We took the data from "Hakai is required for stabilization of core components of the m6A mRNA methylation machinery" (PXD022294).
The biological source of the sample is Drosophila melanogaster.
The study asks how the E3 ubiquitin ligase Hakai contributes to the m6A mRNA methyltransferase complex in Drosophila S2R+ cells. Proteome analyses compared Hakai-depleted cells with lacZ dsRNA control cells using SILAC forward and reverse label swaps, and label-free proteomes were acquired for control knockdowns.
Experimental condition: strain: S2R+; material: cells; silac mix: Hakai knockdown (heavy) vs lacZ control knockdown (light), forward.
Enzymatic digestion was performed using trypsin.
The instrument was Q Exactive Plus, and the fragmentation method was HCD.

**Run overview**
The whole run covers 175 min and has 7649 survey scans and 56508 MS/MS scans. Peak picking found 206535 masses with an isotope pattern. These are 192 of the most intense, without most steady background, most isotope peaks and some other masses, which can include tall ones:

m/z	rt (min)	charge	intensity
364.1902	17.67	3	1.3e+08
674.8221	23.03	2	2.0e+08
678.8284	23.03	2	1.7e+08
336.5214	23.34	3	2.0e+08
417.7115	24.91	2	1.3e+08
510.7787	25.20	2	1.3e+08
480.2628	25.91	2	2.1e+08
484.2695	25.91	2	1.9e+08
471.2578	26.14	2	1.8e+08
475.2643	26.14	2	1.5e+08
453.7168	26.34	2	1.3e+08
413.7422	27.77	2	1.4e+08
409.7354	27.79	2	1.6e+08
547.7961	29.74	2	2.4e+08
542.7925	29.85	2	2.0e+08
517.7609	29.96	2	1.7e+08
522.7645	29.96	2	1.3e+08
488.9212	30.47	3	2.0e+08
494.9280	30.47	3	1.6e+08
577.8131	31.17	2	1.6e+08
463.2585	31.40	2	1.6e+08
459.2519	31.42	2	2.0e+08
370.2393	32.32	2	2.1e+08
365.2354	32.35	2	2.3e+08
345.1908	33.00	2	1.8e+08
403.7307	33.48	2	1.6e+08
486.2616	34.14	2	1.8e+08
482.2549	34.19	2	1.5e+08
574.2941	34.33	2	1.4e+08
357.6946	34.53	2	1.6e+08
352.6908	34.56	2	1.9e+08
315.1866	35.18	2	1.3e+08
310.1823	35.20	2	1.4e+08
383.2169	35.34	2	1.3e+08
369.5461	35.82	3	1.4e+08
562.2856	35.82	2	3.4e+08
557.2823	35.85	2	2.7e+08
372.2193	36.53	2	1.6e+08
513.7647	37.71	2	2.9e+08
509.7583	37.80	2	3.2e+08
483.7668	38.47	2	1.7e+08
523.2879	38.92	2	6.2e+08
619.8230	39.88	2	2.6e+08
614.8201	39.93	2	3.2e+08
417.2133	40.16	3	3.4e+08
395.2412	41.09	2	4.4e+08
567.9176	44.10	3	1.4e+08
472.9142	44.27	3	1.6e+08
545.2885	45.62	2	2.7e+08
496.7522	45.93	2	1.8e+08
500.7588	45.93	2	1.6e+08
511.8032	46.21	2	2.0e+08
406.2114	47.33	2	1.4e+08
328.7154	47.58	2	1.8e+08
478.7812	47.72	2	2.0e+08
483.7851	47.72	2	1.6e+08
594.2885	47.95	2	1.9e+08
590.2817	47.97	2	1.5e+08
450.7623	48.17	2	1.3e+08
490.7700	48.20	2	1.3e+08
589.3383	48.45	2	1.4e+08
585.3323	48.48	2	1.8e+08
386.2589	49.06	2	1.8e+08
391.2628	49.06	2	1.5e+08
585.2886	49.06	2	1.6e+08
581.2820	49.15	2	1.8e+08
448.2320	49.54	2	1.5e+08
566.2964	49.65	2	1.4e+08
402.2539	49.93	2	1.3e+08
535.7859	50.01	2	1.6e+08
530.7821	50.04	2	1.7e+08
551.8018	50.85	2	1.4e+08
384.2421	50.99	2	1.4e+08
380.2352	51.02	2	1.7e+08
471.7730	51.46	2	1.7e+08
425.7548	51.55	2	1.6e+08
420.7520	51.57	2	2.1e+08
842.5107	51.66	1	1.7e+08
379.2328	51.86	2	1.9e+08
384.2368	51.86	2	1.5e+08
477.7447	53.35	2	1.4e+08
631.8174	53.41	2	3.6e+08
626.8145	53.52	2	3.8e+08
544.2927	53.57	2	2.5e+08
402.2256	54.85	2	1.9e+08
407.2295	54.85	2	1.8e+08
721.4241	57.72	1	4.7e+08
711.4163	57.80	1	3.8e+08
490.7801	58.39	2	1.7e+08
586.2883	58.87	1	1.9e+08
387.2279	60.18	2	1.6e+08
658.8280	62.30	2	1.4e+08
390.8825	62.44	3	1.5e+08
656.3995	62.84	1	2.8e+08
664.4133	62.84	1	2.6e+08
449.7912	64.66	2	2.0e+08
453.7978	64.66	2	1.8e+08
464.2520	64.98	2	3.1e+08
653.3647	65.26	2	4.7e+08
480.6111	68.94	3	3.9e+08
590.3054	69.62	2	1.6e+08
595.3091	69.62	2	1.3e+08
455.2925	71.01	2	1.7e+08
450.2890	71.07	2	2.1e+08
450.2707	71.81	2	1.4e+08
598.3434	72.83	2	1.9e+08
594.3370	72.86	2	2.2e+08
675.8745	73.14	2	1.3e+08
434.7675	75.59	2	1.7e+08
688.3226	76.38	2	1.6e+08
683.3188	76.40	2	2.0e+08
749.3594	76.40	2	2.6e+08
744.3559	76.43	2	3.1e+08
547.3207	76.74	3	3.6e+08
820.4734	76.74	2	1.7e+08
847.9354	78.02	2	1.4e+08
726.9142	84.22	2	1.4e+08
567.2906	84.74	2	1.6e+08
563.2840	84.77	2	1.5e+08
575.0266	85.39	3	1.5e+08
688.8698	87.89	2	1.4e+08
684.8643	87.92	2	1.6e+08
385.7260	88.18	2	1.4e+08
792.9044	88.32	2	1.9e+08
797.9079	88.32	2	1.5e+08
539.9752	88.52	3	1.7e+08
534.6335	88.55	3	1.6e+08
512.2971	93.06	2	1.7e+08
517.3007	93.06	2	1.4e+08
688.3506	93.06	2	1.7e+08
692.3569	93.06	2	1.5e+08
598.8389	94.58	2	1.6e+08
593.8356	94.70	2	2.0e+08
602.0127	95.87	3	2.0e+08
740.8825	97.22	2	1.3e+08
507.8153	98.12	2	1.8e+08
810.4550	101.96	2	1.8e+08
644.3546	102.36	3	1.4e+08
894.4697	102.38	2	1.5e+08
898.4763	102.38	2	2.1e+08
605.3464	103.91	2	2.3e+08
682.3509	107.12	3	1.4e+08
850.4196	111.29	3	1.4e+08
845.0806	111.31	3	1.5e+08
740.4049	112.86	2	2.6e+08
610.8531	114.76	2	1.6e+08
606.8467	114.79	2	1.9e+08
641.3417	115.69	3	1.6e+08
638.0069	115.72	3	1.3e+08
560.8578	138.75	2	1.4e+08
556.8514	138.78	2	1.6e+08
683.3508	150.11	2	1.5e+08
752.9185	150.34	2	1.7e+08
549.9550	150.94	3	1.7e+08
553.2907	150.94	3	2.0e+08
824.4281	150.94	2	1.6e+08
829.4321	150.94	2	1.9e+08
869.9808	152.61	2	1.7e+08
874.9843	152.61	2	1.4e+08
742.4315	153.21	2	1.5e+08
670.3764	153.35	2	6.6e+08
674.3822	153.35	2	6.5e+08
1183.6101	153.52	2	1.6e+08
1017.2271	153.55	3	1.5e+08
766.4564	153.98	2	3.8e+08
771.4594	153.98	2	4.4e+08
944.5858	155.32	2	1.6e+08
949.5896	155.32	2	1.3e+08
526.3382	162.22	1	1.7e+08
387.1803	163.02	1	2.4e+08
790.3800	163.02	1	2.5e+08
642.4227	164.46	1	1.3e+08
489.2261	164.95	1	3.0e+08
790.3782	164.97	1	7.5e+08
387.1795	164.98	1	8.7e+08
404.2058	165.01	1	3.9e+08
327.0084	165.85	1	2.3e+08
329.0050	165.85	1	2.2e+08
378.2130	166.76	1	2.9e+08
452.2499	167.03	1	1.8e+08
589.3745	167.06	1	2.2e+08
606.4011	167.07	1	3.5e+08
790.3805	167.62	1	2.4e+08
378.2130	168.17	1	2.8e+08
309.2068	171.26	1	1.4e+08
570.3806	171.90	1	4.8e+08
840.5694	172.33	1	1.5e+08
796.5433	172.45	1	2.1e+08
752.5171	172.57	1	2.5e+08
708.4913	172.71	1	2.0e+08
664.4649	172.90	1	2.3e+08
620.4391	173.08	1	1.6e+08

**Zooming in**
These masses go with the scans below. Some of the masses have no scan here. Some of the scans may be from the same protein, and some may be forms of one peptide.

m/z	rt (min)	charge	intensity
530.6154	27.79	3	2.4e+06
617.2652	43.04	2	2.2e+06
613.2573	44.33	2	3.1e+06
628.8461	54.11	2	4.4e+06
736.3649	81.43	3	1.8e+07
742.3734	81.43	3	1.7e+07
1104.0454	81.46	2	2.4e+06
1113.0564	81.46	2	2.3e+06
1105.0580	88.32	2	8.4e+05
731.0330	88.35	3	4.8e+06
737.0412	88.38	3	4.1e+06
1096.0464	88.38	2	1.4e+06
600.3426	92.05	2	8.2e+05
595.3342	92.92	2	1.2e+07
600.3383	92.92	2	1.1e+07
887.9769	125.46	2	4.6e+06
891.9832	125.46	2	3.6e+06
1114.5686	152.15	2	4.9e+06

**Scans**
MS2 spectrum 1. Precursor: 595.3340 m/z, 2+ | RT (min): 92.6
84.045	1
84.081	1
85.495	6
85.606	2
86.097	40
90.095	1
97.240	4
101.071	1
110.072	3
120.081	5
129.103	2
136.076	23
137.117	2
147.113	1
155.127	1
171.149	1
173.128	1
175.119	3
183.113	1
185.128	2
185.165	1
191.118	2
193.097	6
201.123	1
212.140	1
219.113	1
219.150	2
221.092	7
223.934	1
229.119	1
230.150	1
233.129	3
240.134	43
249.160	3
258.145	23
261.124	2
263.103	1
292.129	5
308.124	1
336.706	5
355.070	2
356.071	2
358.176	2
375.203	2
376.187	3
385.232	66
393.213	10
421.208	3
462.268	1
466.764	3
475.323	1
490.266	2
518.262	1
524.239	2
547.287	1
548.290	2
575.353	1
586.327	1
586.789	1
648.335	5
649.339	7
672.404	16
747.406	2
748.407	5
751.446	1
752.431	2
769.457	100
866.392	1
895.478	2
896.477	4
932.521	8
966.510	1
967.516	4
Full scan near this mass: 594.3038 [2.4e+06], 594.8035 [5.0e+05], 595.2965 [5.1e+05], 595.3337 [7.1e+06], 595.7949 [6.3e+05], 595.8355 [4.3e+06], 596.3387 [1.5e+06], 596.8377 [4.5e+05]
Marked peaks:
86.097  imm L/I
136.076  imm Y
173.128  SL-CO internal
175.119  y1
183.113  SL-H2O internal
201.123  SL internal
230.150  a3
233.129  YP-CO internal
240.134  b3-H2O
258.145  b3
261.124  YP internal
336.706  y6++
358.176  YPP internal
385.232  y7++
393.213  a4
421.208  b4
462.268  y4
466.764  y8++
490.266  a5
518.262  b5
575.353  y5
586.327  p-H2O++
672.404  y6
751.446  y7-H2O
752.431  y7-NH3
769.457  y7
932.521  y8
Matches:
1. GSLYPPLSSIR: 0.99
Protein: Malic enzyme (Men-b, Q9VB69)

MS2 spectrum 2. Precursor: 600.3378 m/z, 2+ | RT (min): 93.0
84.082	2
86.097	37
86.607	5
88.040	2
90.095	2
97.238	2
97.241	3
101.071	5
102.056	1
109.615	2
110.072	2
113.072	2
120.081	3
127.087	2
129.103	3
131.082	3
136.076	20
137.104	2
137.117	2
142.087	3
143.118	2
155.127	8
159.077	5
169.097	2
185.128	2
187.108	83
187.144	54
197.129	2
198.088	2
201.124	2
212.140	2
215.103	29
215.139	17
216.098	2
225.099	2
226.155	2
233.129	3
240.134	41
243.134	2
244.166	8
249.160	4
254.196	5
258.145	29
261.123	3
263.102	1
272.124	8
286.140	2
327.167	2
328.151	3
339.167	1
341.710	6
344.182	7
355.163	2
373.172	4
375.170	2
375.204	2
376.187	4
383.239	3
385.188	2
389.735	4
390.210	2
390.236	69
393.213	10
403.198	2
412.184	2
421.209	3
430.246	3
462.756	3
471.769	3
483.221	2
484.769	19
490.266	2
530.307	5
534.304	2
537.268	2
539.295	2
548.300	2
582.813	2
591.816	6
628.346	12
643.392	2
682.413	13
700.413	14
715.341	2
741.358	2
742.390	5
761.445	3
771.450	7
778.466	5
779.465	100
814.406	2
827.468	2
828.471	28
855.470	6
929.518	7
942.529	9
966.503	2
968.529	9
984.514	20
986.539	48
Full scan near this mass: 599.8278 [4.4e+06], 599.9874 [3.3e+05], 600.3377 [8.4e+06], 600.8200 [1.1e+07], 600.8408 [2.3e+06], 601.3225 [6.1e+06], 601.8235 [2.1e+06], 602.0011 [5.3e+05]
Marked peaks:
86.097  imm L/I
136.076  imm Y
185.128  y1
240.134  b3-H2O
258.145  b3
341.710  y6++
390.236  y7++
393.213  a4
403.198  b4-H2O
421.209  b4
471.769  y8++
682.413  y6
779.465  y7
942.529  y8
Matches:
1. GSLYPPLSSIR[+10.0083]: 0.35
Protein: Malic enzyme (Men-b, Q9VB69), if the peptide is right

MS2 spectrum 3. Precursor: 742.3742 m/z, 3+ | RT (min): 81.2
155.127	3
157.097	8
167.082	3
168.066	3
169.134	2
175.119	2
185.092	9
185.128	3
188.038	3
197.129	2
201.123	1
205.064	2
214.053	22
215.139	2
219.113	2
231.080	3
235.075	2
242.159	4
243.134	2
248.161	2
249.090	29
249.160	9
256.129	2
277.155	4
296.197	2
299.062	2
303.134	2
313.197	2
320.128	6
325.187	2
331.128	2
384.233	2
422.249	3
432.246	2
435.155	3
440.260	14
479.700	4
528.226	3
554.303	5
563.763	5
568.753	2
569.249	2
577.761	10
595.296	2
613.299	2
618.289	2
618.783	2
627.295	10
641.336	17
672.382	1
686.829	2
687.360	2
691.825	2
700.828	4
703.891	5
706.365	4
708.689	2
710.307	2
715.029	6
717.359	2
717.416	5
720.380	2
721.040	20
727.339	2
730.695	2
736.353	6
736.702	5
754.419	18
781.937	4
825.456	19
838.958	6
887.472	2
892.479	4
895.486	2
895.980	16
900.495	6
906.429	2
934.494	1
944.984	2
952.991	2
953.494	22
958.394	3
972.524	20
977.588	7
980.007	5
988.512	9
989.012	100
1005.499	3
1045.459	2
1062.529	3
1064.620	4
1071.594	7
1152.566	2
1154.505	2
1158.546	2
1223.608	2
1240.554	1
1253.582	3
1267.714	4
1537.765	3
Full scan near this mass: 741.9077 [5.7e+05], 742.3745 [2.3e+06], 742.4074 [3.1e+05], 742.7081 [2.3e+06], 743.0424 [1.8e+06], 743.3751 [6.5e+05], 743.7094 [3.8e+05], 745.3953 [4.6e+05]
Marked peaks:
155.127  y1
169.134  PV-CO internal
185.092  b2-CH4SO
185.128  AL internal
197.129  PV internal
201.123  LS internal
219.113  FA internal
231.080  b2-H2O
242.159  y2
249.090  b2
256.129  b3-CH4SO
296.197  PVV internal
320.128  b3
422.249  y4-H2O
435.155  b4
440.260  y4
479.700  b8++
528.226  b9++
554.303  y5
568.753  b10-H2O++
569.249  b10-NH3++
577.761  b10++
618.289  b11-H2O++
618.783  b11-NH3++
627.295  b11++
641.336  y6
691.825  b12-H2O++
700.828  b12++
708.689  y19+++
717.416  y13++
721.040  p-CH4SO+++
727.339  b13-H2O++
736.353  b13++
736.702  p-NH3+++
754.419  y7
781.937  y14++
825.456  y8
838.958  y15++
887.472  y16-NH3++
895.980  y16++
944.984  y17-NH3++
953.494  y17++
958.394  b8
972.524  y9
980.007  y18-H2O++
989.012  y18++
1062.529  y19++
1071.594  y10
1154.505  b10
1253.582  b11
1267.714  y12
Matches:
1. TM[+15.9949]ADNNER[+10.0083]PVVFALSNPTSK[+8.0142]: 0.99
Protein: Malic enzyme (Men-b, Q9VB69)

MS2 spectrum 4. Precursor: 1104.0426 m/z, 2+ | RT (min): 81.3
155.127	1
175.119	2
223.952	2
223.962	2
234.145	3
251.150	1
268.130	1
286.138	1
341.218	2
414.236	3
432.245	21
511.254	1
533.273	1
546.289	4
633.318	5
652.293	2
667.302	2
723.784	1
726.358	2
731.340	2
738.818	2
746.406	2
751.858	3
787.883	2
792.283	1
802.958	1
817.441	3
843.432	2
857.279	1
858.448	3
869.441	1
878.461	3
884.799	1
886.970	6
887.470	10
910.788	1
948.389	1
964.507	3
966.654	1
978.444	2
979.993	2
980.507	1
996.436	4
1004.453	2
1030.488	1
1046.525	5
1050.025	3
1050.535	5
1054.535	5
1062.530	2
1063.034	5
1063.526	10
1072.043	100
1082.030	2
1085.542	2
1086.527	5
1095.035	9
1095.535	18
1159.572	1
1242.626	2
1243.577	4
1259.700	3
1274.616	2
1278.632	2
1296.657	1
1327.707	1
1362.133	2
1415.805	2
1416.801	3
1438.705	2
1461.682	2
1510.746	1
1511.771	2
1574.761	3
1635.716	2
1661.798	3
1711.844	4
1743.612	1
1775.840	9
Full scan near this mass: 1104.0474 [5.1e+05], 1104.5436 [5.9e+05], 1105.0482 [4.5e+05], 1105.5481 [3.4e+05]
Marked peaks:
234.145  y2
268.130  PTS-H2O internal
286.138  PTS internal
414.236  y4-H2O
432.245  y4
546.289  y5
633.318  y6
731.340  b13++
746.406  y7
787.883  b14++
792.283  b7
817.441  y8
878.461  y16-NH3++
886.970  y16++
887.470  y16++ isotope
948.389  b8
964.507  y9
979.993  y18++
1072.043  p-CH4SO++
1095.035  p-H2O++
1095.535  p-NH3++
1243.577  b11
1259.700  y12
1415.805  y13
1416.801  y13 isotope
1461.682  b13
1574.761  b14
1661.798  b15
1711.844  b16-CH4SO
1775.840  b16
Matches:
1. TM[+15.9949]ADNNERPVVFALSNPTSK: 0.99
Protein: Malic enzyme (Men-b, Q9VB69)

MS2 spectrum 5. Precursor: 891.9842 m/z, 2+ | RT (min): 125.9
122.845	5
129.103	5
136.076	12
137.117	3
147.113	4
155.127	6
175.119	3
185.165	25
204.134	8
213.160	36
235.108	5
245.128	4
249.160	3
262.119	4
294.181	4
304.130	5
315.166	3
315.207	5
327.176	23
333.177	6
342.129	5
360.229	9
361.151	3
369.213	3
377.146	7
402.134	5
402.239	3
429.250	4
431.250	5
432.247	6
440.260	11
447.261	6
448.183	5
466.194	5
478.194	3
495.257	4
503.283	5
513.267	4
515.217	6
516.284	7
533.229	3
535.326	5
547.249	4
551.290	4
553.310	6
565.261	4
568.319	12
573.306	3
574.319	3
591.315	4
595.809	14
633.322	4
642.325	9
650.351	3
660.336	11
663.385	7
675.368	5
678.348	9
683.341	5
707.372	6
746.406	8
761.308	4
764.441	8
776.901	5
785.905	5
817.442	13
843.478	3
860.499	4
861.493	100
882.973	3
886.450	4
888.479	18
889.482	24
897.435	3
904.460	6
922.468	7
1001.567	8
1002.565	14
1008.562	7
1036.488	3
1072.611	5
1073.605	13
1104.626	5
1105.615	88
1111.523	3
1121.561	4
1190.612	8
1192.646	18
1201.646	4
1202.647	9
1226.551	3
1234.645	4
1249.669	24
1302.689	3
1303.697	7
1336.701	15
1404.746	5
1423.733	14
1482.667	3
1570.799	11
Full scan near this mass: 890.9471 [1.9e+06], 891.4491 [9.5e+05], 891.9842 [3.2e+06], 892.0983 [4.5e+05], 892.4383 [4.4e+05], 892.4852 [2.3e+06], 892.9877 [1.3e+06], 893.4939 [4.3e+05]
Marked peaks:
137.117  y1-H2O
155.127  y1
185.165  a2
213.160  b2
235.108  FS internal
245.128  PF internal
294.181  PPV internal
327.176  y3
360.229  b3
429.250  b4-H2O
431.250  y8++
440.260  y4
447.261  b4
516.284  b5-H2O
535.326  PPVQI internal
551.290  y5-NH3
553.310  y10++
568.319  y5
573.306  b6-H2O
591.315  b6
650.351  a7
660.336  b7-H2O
678.348  b7
764.441  y7
776.901  y15-H2O++
785.905  y15++
843.478  y8-H2O
861.493  y8
882.973  p-H2O++
904.460  b9-H2O
922.468  b9
1008.562  y9
1105.615  y10
1192.646  y11
1249.669  y12
1336.701  y13
1423.733  y14
1570.799  y15
Matches:
1. VIFSSGSPFPPVQIGDK[+8.0142]: 0.99
Protein: Malic enzyme (Men-b, Q9VB69)

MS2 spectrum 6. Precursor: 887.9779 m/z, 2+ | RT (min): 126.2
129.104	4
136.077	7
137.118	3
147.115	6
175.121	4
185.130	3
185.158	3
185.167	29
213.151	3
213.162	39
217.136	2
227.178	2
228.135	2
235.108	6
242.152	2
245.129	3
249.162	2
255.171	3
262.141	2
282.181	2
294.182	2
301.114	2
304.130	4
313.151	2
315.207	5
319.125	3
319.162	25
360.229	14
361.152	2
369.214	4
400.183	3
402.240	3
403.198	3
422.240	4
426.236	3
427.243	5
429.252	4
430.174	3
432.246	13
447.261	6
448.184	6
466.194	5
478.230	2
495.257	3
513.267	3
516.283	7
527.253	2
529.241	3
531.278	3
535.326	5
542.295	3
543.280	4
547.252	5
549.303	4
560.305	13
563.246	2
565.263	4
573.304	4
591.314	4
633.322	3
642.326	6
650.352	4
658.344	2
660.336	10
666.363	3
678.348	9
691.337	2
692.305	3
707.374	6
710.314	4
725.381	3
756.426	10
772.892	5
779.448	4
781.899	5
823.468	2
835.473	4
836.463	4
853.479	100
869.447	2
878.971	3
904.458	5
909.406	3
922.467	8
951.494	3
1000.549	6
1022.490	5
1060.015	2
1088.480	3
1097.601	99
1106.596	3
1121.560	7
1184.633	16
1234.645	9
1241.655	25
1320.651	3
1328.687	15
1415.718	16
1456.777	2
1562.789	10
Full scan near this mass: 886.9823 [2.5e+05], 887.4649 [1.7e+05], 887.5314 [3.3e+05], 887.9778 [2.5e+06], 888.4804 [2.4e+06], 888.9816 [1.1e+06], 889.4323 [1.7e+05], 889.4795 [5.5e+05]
Against scan 5, this peptide measures about 8.01 Da lighter. Recurring here: scan 5's b2, b3, b4, b6, b7 and b9. Moved by the same mass: that scan's y1 to 147.115, y3 to 319.162, y4 to 432.246, y5 to 560.305, y7 to 756.426.
Marked peaks:
129.104  y1-H2O
147.115  y1
185.167  a2
213.162  b2
217.136  PF-CO internal
228.135  VQ internal
235.108  FS internal
242.152  QI internal
245.129  PF internal
262.141  y2
294.182  PPV internal
319.125  SSGS internal
319.162  y3
360.229  b3
422.240  PPVQ internal
427.243  y8++
429.252  b4-H2O
432.246  y4
447.261  b4
516.283  b5-H2O
535.326  PPVQI internal
542.295  y5-H2O
543.280  y5-NH3
549.303  y10++
560.305  y5
573.304  b6-H2O
591.314  b6
650.352  a7
660.336  b7-H2O
666.363  PFPPVQ internal
678.348  b7
756.426  y7
772.892  y15-H2O++
781.899  y15++
835.473  y8-H2O
853.479  y8
878.971  p-H2O++
904.458  b9-H2O
922.467  b9
1000.549  y9
1097.601  y10
1184.633  y11
1241.655  y12
1328.687  y13
1415.718  y14
1456.777  b14
1562.789  y15
Matches:
1. VIFSSGSPFPPVQIGDK: 0.99
Protein: Malic enzyme (Men-b, Q9VB69)

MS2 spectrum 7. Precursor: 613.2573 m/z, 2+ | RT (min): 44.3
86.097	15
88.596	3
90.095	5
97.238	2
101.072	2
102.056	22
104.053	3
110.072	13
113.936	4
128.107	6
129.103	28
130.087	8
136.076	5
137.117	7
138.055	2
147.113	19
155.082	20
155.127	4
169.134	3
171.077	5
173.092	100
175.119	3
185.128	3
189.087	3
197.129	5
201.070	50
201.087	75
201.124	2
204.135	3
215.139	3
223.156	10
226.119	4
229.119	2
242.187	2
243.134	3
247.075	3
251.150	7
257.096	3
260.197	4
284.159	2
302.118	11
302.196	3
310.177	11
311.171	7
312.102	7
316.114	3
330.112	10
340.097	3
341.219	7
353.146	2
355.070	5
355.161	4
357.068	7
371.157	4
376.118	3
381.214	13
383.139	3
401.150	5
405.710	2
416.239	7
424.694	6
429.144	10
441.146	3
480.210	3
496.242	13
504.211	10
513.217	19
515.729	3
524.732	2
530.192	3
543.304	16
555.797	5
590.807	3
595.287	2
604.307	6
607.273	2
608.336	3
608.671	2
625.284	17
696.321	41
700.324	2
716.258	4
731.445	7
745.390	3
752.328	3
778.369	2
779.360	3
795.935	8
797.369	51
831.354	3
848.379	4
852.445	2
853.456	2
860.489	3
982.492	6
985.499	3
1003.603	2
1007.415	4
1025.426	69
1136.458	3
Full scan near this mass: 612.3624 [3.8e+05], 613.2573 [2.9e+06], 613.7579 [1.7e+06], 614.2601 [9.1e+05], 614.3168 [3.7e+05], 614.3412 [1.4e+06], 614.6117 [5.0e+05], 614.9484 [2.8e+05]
Marked peaks:
102.056  imm E
129.103  y1-H2O
130.087  y1-NH3
136.076  imm Y
147.113  y1
173.092  a2
201.087  b2
302.118  C[+125.0477]T-CO internal
310.177  y2
312.102  C[+125.0477]T-H2O internal
316.114  AED internal
330.112  C[+125.0477]T internal
381.214  y3
401.150  a3
429.144  b3
496.242  y4
504.211  y8-H2O++
513.217  y8++
530.192  b4
607.273  y5-H2O
625.284  y5
696.321  y6
779.360  y7-H2O
797.369  y7
1007.415  y8-H2O
1025.426  y8
1136.458  y9-H2O
Matches:
1. AEC[+125.0477]TAEDAYK: 0.99
Protein: Malic enzyme (Men-b, Q9VB69)

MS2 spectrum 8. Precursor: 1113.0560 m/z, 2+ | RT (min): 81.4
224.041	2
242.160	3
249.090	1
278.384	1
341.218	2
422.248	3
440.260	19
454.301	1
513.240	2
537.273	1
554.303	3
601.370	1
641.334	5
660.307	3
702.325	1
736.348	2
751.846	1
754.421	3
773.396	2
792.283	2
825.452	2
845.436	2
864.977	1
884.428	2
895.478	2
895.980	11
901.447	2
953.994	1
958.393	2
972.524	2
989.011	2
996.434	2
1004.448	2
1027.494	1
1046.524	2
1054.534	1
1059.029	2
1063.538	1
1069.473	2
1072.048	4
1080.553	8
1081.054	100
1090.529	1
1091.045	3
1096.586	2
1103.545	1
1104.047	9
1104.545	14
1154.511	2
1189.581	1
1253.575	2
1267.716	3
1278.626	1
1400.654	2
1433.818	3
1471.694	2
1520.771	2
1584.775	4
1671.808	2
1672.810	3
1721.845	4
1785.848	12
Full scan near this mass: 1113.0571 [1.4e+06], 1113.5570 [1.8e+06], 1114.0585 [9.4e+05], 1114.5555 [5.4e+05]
The same neutral mass as scan 3, at another charge and at about the same time. The peaks in common include scan 3's y5, y6, y7, y8, y9, y12, y16++ and y18++.
Marked peaks:
242.160  y2
249.090  b2
422.248  y4-H2O
440.260  y4
537.273  y5-NH3
554.303  y5
641.334  y6
736.348  b13++
754.421  y7
792.283  b7
825.452  y8
884.428  b16-H2O++
895.980  y16++
958.393  b8
972.524  y9
989.011  y18++
1081.054  p-CH4SO++
1104.047  p-H2O++
1104.545  p-NH3++
1154.511  b10
1189.581  b11-CH4SO
1253.575  b11
1267.716  y12
1400.654  b12
1433.818  y13
1471.694  b13
1520.771  b14-CH4SO
1584.775  b14
1671.808  b15
1672.810  b15 isotope
1721.845  b16-CH4SO
1785.848  b16
Matches:
1. TM[+15.9949]ADNNER[+10.0083]PVVFALSNPTSK[+8.0142]: 0.99
Protein: Malic enzyme (Men-b, Q9VB69)

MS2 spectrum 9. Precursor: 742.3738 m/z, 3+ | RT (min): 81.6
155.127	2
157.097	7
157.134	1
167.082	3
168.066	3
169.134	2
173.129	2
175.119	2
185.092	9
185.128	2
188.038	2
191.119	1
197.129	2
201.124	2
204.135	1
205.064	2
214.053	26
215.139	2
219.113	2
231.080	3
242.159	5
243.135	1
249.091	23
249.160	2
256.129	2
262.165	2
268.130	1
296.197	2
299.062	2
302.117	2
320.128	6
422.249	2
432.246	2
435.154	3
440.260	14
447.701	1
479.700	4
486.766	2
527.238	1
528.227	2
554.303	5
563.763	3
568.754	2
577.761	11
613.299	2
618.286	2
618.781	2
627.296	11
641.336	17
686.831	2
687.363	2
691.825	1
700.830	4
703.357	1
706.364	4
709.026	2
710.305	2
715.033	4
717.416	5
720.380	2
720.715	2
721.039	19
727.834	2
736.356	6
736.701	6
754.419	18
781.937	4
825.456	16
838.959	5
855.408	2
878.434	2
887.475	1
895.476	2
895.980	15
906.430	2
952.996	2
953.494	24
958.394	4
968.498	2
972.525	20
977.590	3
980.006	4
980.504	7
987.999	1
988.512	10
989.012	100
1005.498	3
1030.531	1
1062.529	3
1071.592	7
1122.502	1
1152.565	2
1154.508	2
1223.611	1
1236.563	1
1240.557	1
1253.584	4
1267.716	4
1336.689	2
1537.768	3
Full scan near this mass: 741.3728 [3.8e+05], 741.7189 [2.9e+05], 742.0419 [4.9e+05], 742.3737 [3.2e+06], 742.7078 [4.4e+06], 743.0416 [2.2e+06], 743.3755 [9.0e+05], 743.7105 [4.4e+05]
Same precursor as scan 3 and at about the same time. Shared peaks include that scan's y12, y13++, y14++, y15++, y16++, y17++, y18++ and y19++.
Marked peaks:
155.127  y1
157.134  AL-CO internal
169.134  PV-CO internal
173.129  LS-CO internal
185.092  b2-CH4SO
185.128  AL internal
191.119  FA-CO internal
197.129  PV internal
201.124  LS internal
219.113  FA internal
231.080  b2-H2O
242.159  y2
249.091  b2
256.129  b3-CH4SO
296.197  PVV internal
302.117  b3-H2O
320.128  b3
422.249  y4-H2O
435.154  b4
440.260  y4
479.700  b8++
486.766  y9++
528.227  b9++
554.303  y5
568.754  b10-H2O++
577.761  b10++
618.286  b11-H2O++
618.781  b11-NH3++
627.296  b11++
641.336  y6
691.825  b12-H2O++
700.830  b12++
717.416  y13++
721.039  p-CH4SO+++
727.834  b13-NH3++
736.701  p-NH3+++
754.419  y7
781.937  y14++
825.456  y8
838.959  y15++
887.475  y16-NH3++
895.980  y16++
953.494  y17++
958.394  b8
972.525  y9
980.006  y18-H2O++
980.504  y18-NH3++
989.012  y18++
1030.531  y19-CH4SO++
1062.529  y19++
1071.592  y10
1154.508  b10
1236.563  b11-NH3
1253.584  b11
1267.716  y12
Matches:
1. TM[+15.9949]ADNNER[+10.0083]PVVFALSNPTSK[+8.0142]: 0.99
Protein: Malic enzyme (Men-b, Q9VB69)

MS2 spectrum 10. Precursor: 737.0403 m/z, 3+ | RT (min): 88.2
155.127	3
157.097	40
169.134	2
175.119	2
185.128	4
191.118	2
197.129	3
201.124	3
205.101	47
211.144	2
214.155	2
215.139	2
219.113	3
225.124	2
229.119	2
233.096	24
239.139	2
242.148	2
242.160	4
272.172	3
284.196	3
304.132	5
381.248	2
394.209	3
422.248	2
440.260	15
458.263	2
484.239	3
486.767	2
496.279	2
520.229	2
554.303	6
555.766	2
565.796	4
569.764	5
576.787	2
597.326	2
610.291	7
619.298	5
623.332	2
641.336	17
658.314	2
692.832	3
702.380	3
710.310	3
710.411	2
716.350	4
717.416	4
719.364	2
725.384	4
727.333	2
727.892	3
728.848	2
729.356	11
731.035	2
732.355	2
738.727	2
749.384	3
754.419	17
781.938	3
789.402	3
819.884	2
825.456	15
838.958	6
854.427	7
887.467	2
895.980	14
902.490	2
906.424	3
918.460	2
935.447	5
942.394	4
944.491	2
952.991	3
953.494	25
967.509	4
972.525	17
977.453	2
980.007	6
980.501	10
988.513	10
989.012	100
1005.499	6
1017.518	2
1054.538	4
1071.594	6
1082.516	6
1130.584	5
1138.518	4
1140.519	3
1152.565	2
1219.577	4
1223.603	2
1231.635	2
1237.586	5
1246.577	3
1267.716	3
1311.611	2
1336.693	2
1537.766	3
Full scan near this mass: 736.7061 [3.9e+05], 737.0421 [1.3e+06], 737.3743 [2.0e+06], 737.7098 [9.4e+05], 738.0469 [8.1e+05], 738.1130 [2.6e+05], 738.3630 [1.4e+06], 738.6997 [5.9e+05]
Relative to scan 8, the neutral mass is about 16.00 Da lighter. The peaks in common include that scan's y5, y6, y7, y8, y9, y12, y16++ and y18++. Shifted by that mass: that scan's b2 to 233.096, b8 to 942.394, b10 to 1138.518, b11 to 1237.586.
Marked peaks:
155.127  y1
169.134  PV-CO internal
185.128  AL internal
191.118  FA-CO internal
197.129  PV internal
201.124  LS internal
205.101  a2
219.113  FA internal
233.096  b2
242.160  y2
304.132  b3
422.248  y4-H2O
440.260  y4
486.767  y9++
520.229  b9++
554.303  y5
569.764  b10++
610.291  b11-H2O++
619.298  b11++
641.336  y6
692.832  b12++
717.416  y13++
731.035  p-H2O+++
754.419  y7
781.938  y14++
825.456  y8
838.958  y15++
887.467  y16-NH3++
895.980  y16++
942.394  b8
944.491  y17-H2O++
953.494  y17++
972.525  y9
980.007  y18-H2O++
980.501  y18-NH3++
989.012  y18++
1054.538  y19++
1071.594  y10
1138.518  b10
1219.577  b11-H2O
1237.586  b11
1267.716  y12
Matches:
1. TMADNNER[+10.0083]PVVFALSNPTSK[+8.0142]: 0.99
Protein: Malic enzyme (Men-b, Q9VB69)

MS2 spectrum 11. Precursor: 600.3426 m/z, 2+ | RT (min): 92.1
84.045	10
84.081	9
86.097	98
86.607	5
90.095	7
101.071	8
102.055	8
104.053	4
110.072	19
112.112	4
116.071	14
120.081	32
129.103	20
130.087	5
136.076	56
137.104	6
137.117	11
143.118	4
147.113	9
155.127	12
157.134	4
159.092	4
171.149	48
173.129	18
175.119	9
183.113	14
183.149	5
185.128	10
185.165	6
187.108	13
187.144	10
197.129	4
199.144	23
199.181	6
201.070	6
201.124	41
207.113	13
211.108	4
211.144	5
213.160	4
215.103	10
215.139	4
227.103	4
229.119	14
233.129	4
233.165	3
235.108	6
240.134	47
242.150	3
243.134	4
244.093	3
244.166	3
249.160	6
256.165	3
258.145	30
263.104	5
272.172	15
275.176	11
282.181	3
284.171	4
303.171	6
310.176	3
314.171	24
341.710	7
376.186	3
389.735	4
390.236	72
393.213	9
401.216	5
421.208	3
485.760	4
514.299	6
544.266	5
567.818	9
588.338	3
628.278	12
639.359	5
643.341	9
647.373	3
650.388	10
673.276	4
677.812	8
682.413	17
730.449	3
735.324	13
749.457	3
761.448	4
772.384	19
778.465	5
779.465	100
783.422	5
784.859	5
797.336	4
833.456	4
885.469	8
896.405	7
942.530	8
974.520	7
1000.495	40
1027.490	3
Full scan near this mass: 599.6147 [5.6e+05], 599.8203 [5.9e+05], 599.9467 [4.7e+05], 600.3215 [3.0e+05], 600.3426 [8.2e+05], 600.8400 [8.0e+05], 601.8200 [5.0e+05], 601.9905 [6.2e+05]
Marked peaks: none made
Matches: unknown

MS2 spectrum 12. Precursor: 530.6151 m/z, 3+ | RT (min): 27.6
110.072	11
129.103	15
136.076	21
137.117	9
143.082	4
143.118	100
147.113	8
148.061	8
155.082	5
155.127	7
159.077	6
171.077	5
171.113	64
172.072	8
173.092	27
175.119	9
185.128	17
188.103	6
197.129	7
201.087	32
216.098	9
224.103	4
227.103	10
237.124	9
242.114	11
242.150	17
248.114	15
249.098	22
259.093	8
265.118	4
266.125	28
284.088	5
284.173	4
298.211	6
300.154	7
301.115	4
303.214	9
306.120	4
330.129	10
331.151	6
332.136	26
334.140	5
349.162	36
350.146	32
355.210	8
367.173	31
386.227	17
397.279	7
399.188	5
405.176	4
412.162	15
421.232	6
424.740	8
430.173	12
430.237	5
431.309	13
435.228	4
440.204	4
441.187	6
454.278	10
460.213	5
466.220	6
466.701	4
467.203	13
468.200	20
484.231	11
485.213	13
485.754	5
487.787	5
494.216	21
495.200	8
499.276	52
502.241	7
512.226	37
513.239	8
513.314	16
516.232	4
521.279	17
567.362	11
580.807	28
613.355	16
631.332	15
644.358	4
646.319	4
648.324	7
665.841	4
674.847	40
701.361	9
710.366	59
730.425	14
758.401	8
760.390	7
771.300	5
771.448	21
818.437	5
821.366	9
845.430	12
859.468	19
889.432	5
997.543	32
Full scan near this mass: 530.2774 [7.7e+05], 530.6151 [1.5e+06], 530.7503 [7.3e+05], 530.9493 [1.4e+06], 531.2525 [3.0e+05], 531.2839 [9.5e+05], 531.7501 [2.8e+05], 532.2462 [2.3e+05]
Marked peaks:
129.103  y1-H2O
136.076  imm Y
143.118  a2
147.113  y1
171.113  b2
242.150  b3
303.214  y2
386.227  y6++
431.309  y3
499.276  y8++
580.807  y9++
631.332  y10++
665.841  y11-H2O++
674.847  y11++
701.361  y12-H2O++
710.366  y12++
758.401  y13-NH3++
771.448  y6
997.543  y8
Matches:
1. GLASTYPEPQDKRK: 0.99
Protein: Malic enzyme (Men-b, Q9VB69)

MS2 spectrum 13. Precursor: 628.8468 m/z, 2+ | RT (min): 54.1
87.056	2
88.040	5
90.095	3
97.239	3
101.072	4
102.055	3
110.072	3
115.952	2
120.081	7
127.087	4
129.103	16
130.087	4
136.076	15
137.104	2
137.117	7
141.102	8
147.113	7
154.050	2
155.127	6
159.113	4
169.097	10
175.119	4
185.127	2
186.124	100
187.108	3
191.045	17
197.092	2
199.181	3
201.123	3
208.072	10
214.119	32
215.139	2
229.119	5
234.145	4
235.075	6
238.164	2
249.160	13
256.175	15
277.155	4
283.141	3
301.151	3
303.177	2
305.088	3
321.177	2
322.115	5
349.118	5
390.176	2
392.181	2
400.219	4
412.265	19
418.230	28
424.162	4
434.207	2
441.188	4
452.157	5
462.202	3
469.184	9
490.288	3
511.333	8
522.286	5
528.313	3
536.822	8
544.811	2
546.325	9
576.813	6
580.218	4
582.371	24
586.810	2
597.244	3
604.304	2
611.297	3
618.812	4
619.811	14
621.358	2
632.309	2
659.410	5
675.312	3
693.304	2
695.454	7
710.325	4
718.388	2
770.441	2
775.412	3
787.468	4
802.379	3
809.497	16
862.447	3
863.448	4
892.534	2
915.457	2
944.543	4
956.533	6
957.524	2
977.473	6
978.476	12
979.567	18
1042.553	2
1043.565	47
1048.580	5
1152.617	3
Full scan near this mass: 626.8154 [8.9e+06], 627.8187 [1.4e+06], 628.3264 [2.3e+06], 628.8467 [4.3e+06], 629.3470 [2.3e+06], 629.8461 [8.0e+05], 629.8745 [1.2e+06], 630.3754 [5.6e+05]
Marked peaks:
87.056  a1
137.117  y1-H2O
155.127  y1
159.113  VS-CO internal
169.097  VS-H2O internal
185.127  IA internal
186.124  a2
187.108  VS internal
197.092  b2-NH3
201.123  VT internal
214.119  b2
235.075  SM[+15.9949] internal
238.164  y2-H2O
256.175  y2
283.141  b3-H2O
301.151  b3
349.118  SM[+15.9949]N internal
412.265  y4
462.202  SM[+15.9949]NI internal
490.288  y10-CH4SO++
511.333  y5
522.286  y10++
582.371  y6
675.312  b6
695.454  y7
809.497  y8
892.534  y9-CH4SO
956.533  y9
979.567  y10-CH4SO
1043.565  y10
Matches:
1. NVSM[+15.9949]NIAVGVTK[+8.0142]: 0.90
Protein: Malic enzyme (Men-b, Q9VB69)

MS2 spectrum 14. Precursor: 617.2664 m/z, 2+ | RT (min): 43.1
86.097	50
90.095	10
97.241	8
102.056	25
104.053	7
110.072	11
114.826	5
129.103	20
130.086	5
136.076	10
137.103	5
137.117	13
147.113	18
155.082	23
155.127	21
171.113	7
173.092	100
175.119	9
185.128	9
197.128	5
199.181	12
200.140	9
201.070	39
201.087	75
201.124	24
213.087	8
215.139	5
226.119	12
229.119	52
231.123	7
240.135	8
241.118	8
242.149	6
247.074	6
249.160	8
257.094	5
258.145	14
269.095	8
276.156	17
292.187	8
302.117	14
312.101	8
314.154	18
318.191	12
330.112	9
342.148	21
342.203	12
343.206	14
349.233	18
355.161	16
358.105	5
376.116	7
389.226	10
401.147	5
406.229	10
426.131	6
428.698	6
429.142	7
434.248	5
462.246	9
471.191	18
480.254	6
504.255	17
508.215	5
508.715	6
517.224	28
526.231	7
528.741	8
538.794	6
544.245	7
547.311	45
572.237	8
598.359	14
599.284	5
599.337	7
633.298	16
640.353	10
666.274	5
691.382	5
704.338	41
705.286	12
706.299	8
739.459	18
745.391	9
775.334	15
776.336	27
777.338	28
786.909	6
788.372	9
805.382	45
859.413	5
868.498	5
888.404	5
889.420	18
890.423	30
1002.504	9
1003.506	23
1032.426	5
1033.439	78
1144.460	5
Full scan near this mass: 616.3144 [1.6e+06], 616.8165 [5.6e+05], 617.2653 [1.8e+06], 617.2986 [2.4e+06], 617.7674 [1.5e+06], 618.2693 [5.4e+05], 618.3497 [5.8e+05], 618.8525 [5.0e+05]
Against scan 7, the neutral mass is about 8.02 Da heavier. The peaks in common include scan 7's b2 and b3. Moved by the same mass: that scan's y1 to 155.127, y2 to 318.191, y3 to 389.226, y4 to 504.255, y5 to 633.298.
Marked peaks:
102.056  imm E
136.076  imm Y
137.117  y1-H2O
155.127  y1
173.092  a2
201.087  b2
318.191  y2
389.226  y3
401.147  a3
429.142  b3
504.255  y4
508.215  y8-H2O++
508.715  y8-NH3++
517.224  y8++
633.298  y5
704.338  y6
805.382  y7
1033.439  y8
Matches:
1. AEC[+125.0477]TAEDAYK[+8.0142]: 0.99
Protein: Malic enzyme (Men-b, Q9VB69)

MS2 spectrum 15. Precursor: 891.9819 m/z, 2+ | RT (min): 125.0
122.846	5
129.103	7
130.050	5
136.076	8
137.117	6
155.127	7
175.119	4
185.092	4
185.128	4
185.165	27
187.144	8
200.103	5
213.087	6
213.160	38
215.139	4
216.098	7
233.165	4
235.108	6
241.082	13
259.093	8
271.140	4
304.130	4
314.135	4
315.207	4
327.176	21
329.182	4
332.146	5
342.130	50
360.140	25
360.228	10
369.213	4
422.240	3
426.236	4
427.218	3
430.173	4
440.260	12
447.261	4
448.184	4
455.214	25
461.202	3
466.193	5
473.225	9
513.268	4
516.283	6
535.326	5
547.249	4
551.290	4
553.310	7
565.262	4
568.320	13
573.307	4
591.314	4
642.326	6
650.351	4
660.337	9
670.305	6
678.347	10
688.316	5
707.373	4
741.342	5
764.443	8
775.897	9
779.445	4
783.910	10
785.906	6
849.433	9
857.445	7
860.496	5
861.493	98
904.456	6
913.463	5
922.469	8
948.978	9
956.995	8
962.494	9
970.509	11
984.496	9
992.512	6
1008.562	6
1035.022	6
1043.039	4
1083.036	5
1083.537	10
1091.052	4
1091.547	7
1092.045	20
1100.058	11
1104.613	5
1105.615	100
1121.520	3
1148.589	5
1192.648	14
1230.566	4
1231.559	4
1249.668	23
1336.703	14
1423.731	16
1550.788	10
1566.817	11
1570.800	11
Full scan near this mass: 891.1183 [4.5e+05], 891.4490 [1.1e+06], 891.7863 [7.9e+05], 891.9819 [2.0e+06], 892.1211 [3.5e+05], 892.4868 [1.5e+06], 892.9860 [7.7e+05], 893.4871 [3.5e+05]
Same precursor as scan 5. The peaks in common include scan 5's y10, y10++, y11, y12, y13, y14, y15 and y15++.
Marked peaks:
137.117  y1-H2O
155.127  y1
185.092  SP internal
185.165  a2
213.160  b2
235.108  FS internal
327.176  y3
360.228  b3
422.240  PPVQ internal
440.260  y4
447.261  b4
516.283  b5-H2O
535.326  PPVQI internal
551.290  y5-NH3
553.310  y10++
568.320  y5
573.307  b6-H2O
591.314  b6
650.351  a7
660.337  b7-H2O
678.347  b7
764.443  y7
785.906  y15++
861.493  y8
904.456  b9-H2O
922.469  b9
1008.562  y9
1105.615  y10
1192.648  y11
1249.668  y12
1336.703  y13
1423.731  y14
1570.800  y15
Matches:
1. VIFSSGSPFPPVQIGDK[+8.0142]: 0.99
Protein: Malic enzyme (Men-b, Q9VB69)

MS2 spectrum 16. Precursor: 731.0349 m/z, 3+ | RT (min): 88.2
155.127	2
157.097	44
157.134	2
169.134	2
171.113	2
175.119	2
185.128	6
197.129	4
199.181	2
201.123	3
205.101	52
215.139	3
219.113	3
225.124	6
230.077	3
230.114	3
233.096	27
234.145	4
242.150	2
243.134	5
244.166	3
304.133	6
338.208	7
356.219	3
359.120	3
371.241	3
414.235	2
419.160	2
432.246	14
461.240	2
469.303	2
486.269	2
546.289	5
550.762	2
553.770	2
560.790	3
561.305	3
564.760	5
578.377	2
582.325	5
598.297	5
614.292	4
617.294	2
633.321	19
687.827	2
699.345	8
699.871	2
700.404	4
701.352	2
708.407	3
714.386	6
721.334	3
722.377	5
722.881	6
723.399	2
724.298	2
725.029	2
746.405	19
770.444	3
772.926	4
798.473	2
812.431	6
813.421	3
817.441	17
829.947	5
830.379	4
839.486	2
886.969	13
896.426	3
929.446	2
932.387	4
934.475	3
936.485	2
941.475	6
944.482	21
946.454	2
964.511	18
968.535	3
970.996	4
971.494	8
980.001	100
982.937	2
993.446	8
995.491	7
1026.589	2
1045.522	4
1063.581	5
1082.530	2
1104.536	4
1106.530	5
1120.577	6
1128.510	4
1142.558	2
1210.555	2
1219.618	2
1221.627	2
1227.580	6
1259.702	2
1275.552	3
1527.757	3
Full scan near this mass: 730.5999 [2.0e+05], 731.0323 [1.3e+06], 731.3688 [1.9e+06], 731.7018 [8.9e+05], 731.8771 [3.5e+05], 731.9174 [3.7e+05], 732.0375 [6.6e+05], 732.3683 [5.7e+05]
Relative to scan 4, the neutral mass is about 15.99 Da lighter. The peaks in common include that scan's y5, y6, y7, y8, y9, y12, y16++ and y18++. Shifted by that mass: scan 4's b8 to 932.387, b11 to 1227.580.
Marked peaks:
157.134  AL-CO internal
169.134  PV-CO internal
185.128  AL internal
197.129  PV internal
201.123  LS internal
205.101  a2
219.113  FA internal
230.077  DN internal
233.096  b2
234.145  y2
304.133  b3
414.235  y4-H2O
419.160  b4
432.246  y4
546.289  y5
564.760  b10++
614.292  b11++
633.321  y6
687.827  b12++
708.407  y13++
725.029  p-H2O+++
746.405  y7
772.926  y14++
817.441  y8
829.947  y15++
886.969  y16++
932.387  b8
944.482  y17++
964.511  y9
970.996  y18-H2O++
971.494  y18-NH3++
980.001  y18++
1045.522  y19++
1063.581  y10
1128.510  b10
1210.555  b11-NH3
1227.580  b11
1259.702  y12
Matches:
1. TMADNNERPVVFALSNPTSK: 0.99
Protein: Malic enzyme (Men-b, Q9VB69)

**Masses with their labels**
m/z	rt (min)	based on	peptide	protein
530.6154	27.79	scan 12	GLASTYPEPQDKRK	Men-b
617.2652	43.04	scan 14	AEC[+125.0477]TAEDAYK[+8.0142]	Men-b
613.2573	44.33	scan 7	AEC[+125.0477]TAEDAYK	Men-b
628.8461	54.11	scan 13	NVSM[+15.9949]NIAVGVTK[+8.0142]	Men-b
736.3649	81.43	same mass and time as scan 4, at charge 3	TM[+15.9949]ADNNERPVVFALSNPTSK	Men-b
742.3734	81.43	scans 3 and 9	TM[+15.9949]ADNNER[+10.0083]PVVFALSNPTSK[+8.0142]	Men-b
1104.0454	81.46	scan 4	TM[+15.9949]ADNNERPVVFALSNPTSK	Men-b
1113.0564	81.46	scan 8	TM[+15.9949]ADNNER[+10.0083]PVVFALSNPTSK[+8.0142]	Men-b
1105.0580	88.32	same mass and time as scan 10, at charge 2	TMADNNER[+10.0083]PVVFALSNPTSK[+8.0142]	Men-b
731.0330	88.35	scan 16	TMADNNERPVVFALSNPTSK	Men-b
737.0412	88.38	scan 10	TMADNNER[+10.0083]PVVFALSNPTSK[+8.0142]	Men-b
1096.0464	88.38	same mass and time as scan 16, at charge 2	TMADNNERPVVFALSNPTSK	Men-b
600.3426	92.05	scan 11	unknown	-
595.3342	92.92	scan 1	GSLYPPLSSIR	Men-b
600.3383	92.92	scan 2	GSLYPPLSSIR[+10.0083] (only a guess)	Men-b, if the peptide is right
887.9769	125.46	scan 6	VIFSSGSPFPPVQIGDK	Men-b
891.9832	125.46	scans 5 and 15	VIFSSGSPFPPVQIGDK[+8.0142]	Men-b
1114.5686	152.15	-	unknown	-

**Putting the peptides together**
- Scans 1, 3, 4, 5, 6, 7, 8, 9, 10, 12, 13, 14, 15 and 16: 6 peptides of Malic enzyme (Men-b, Q9VB69). These scans cover residues 433-462, 468-484, 536-558 and 564-577 of its 617 residues. Scan 2 may belong here too.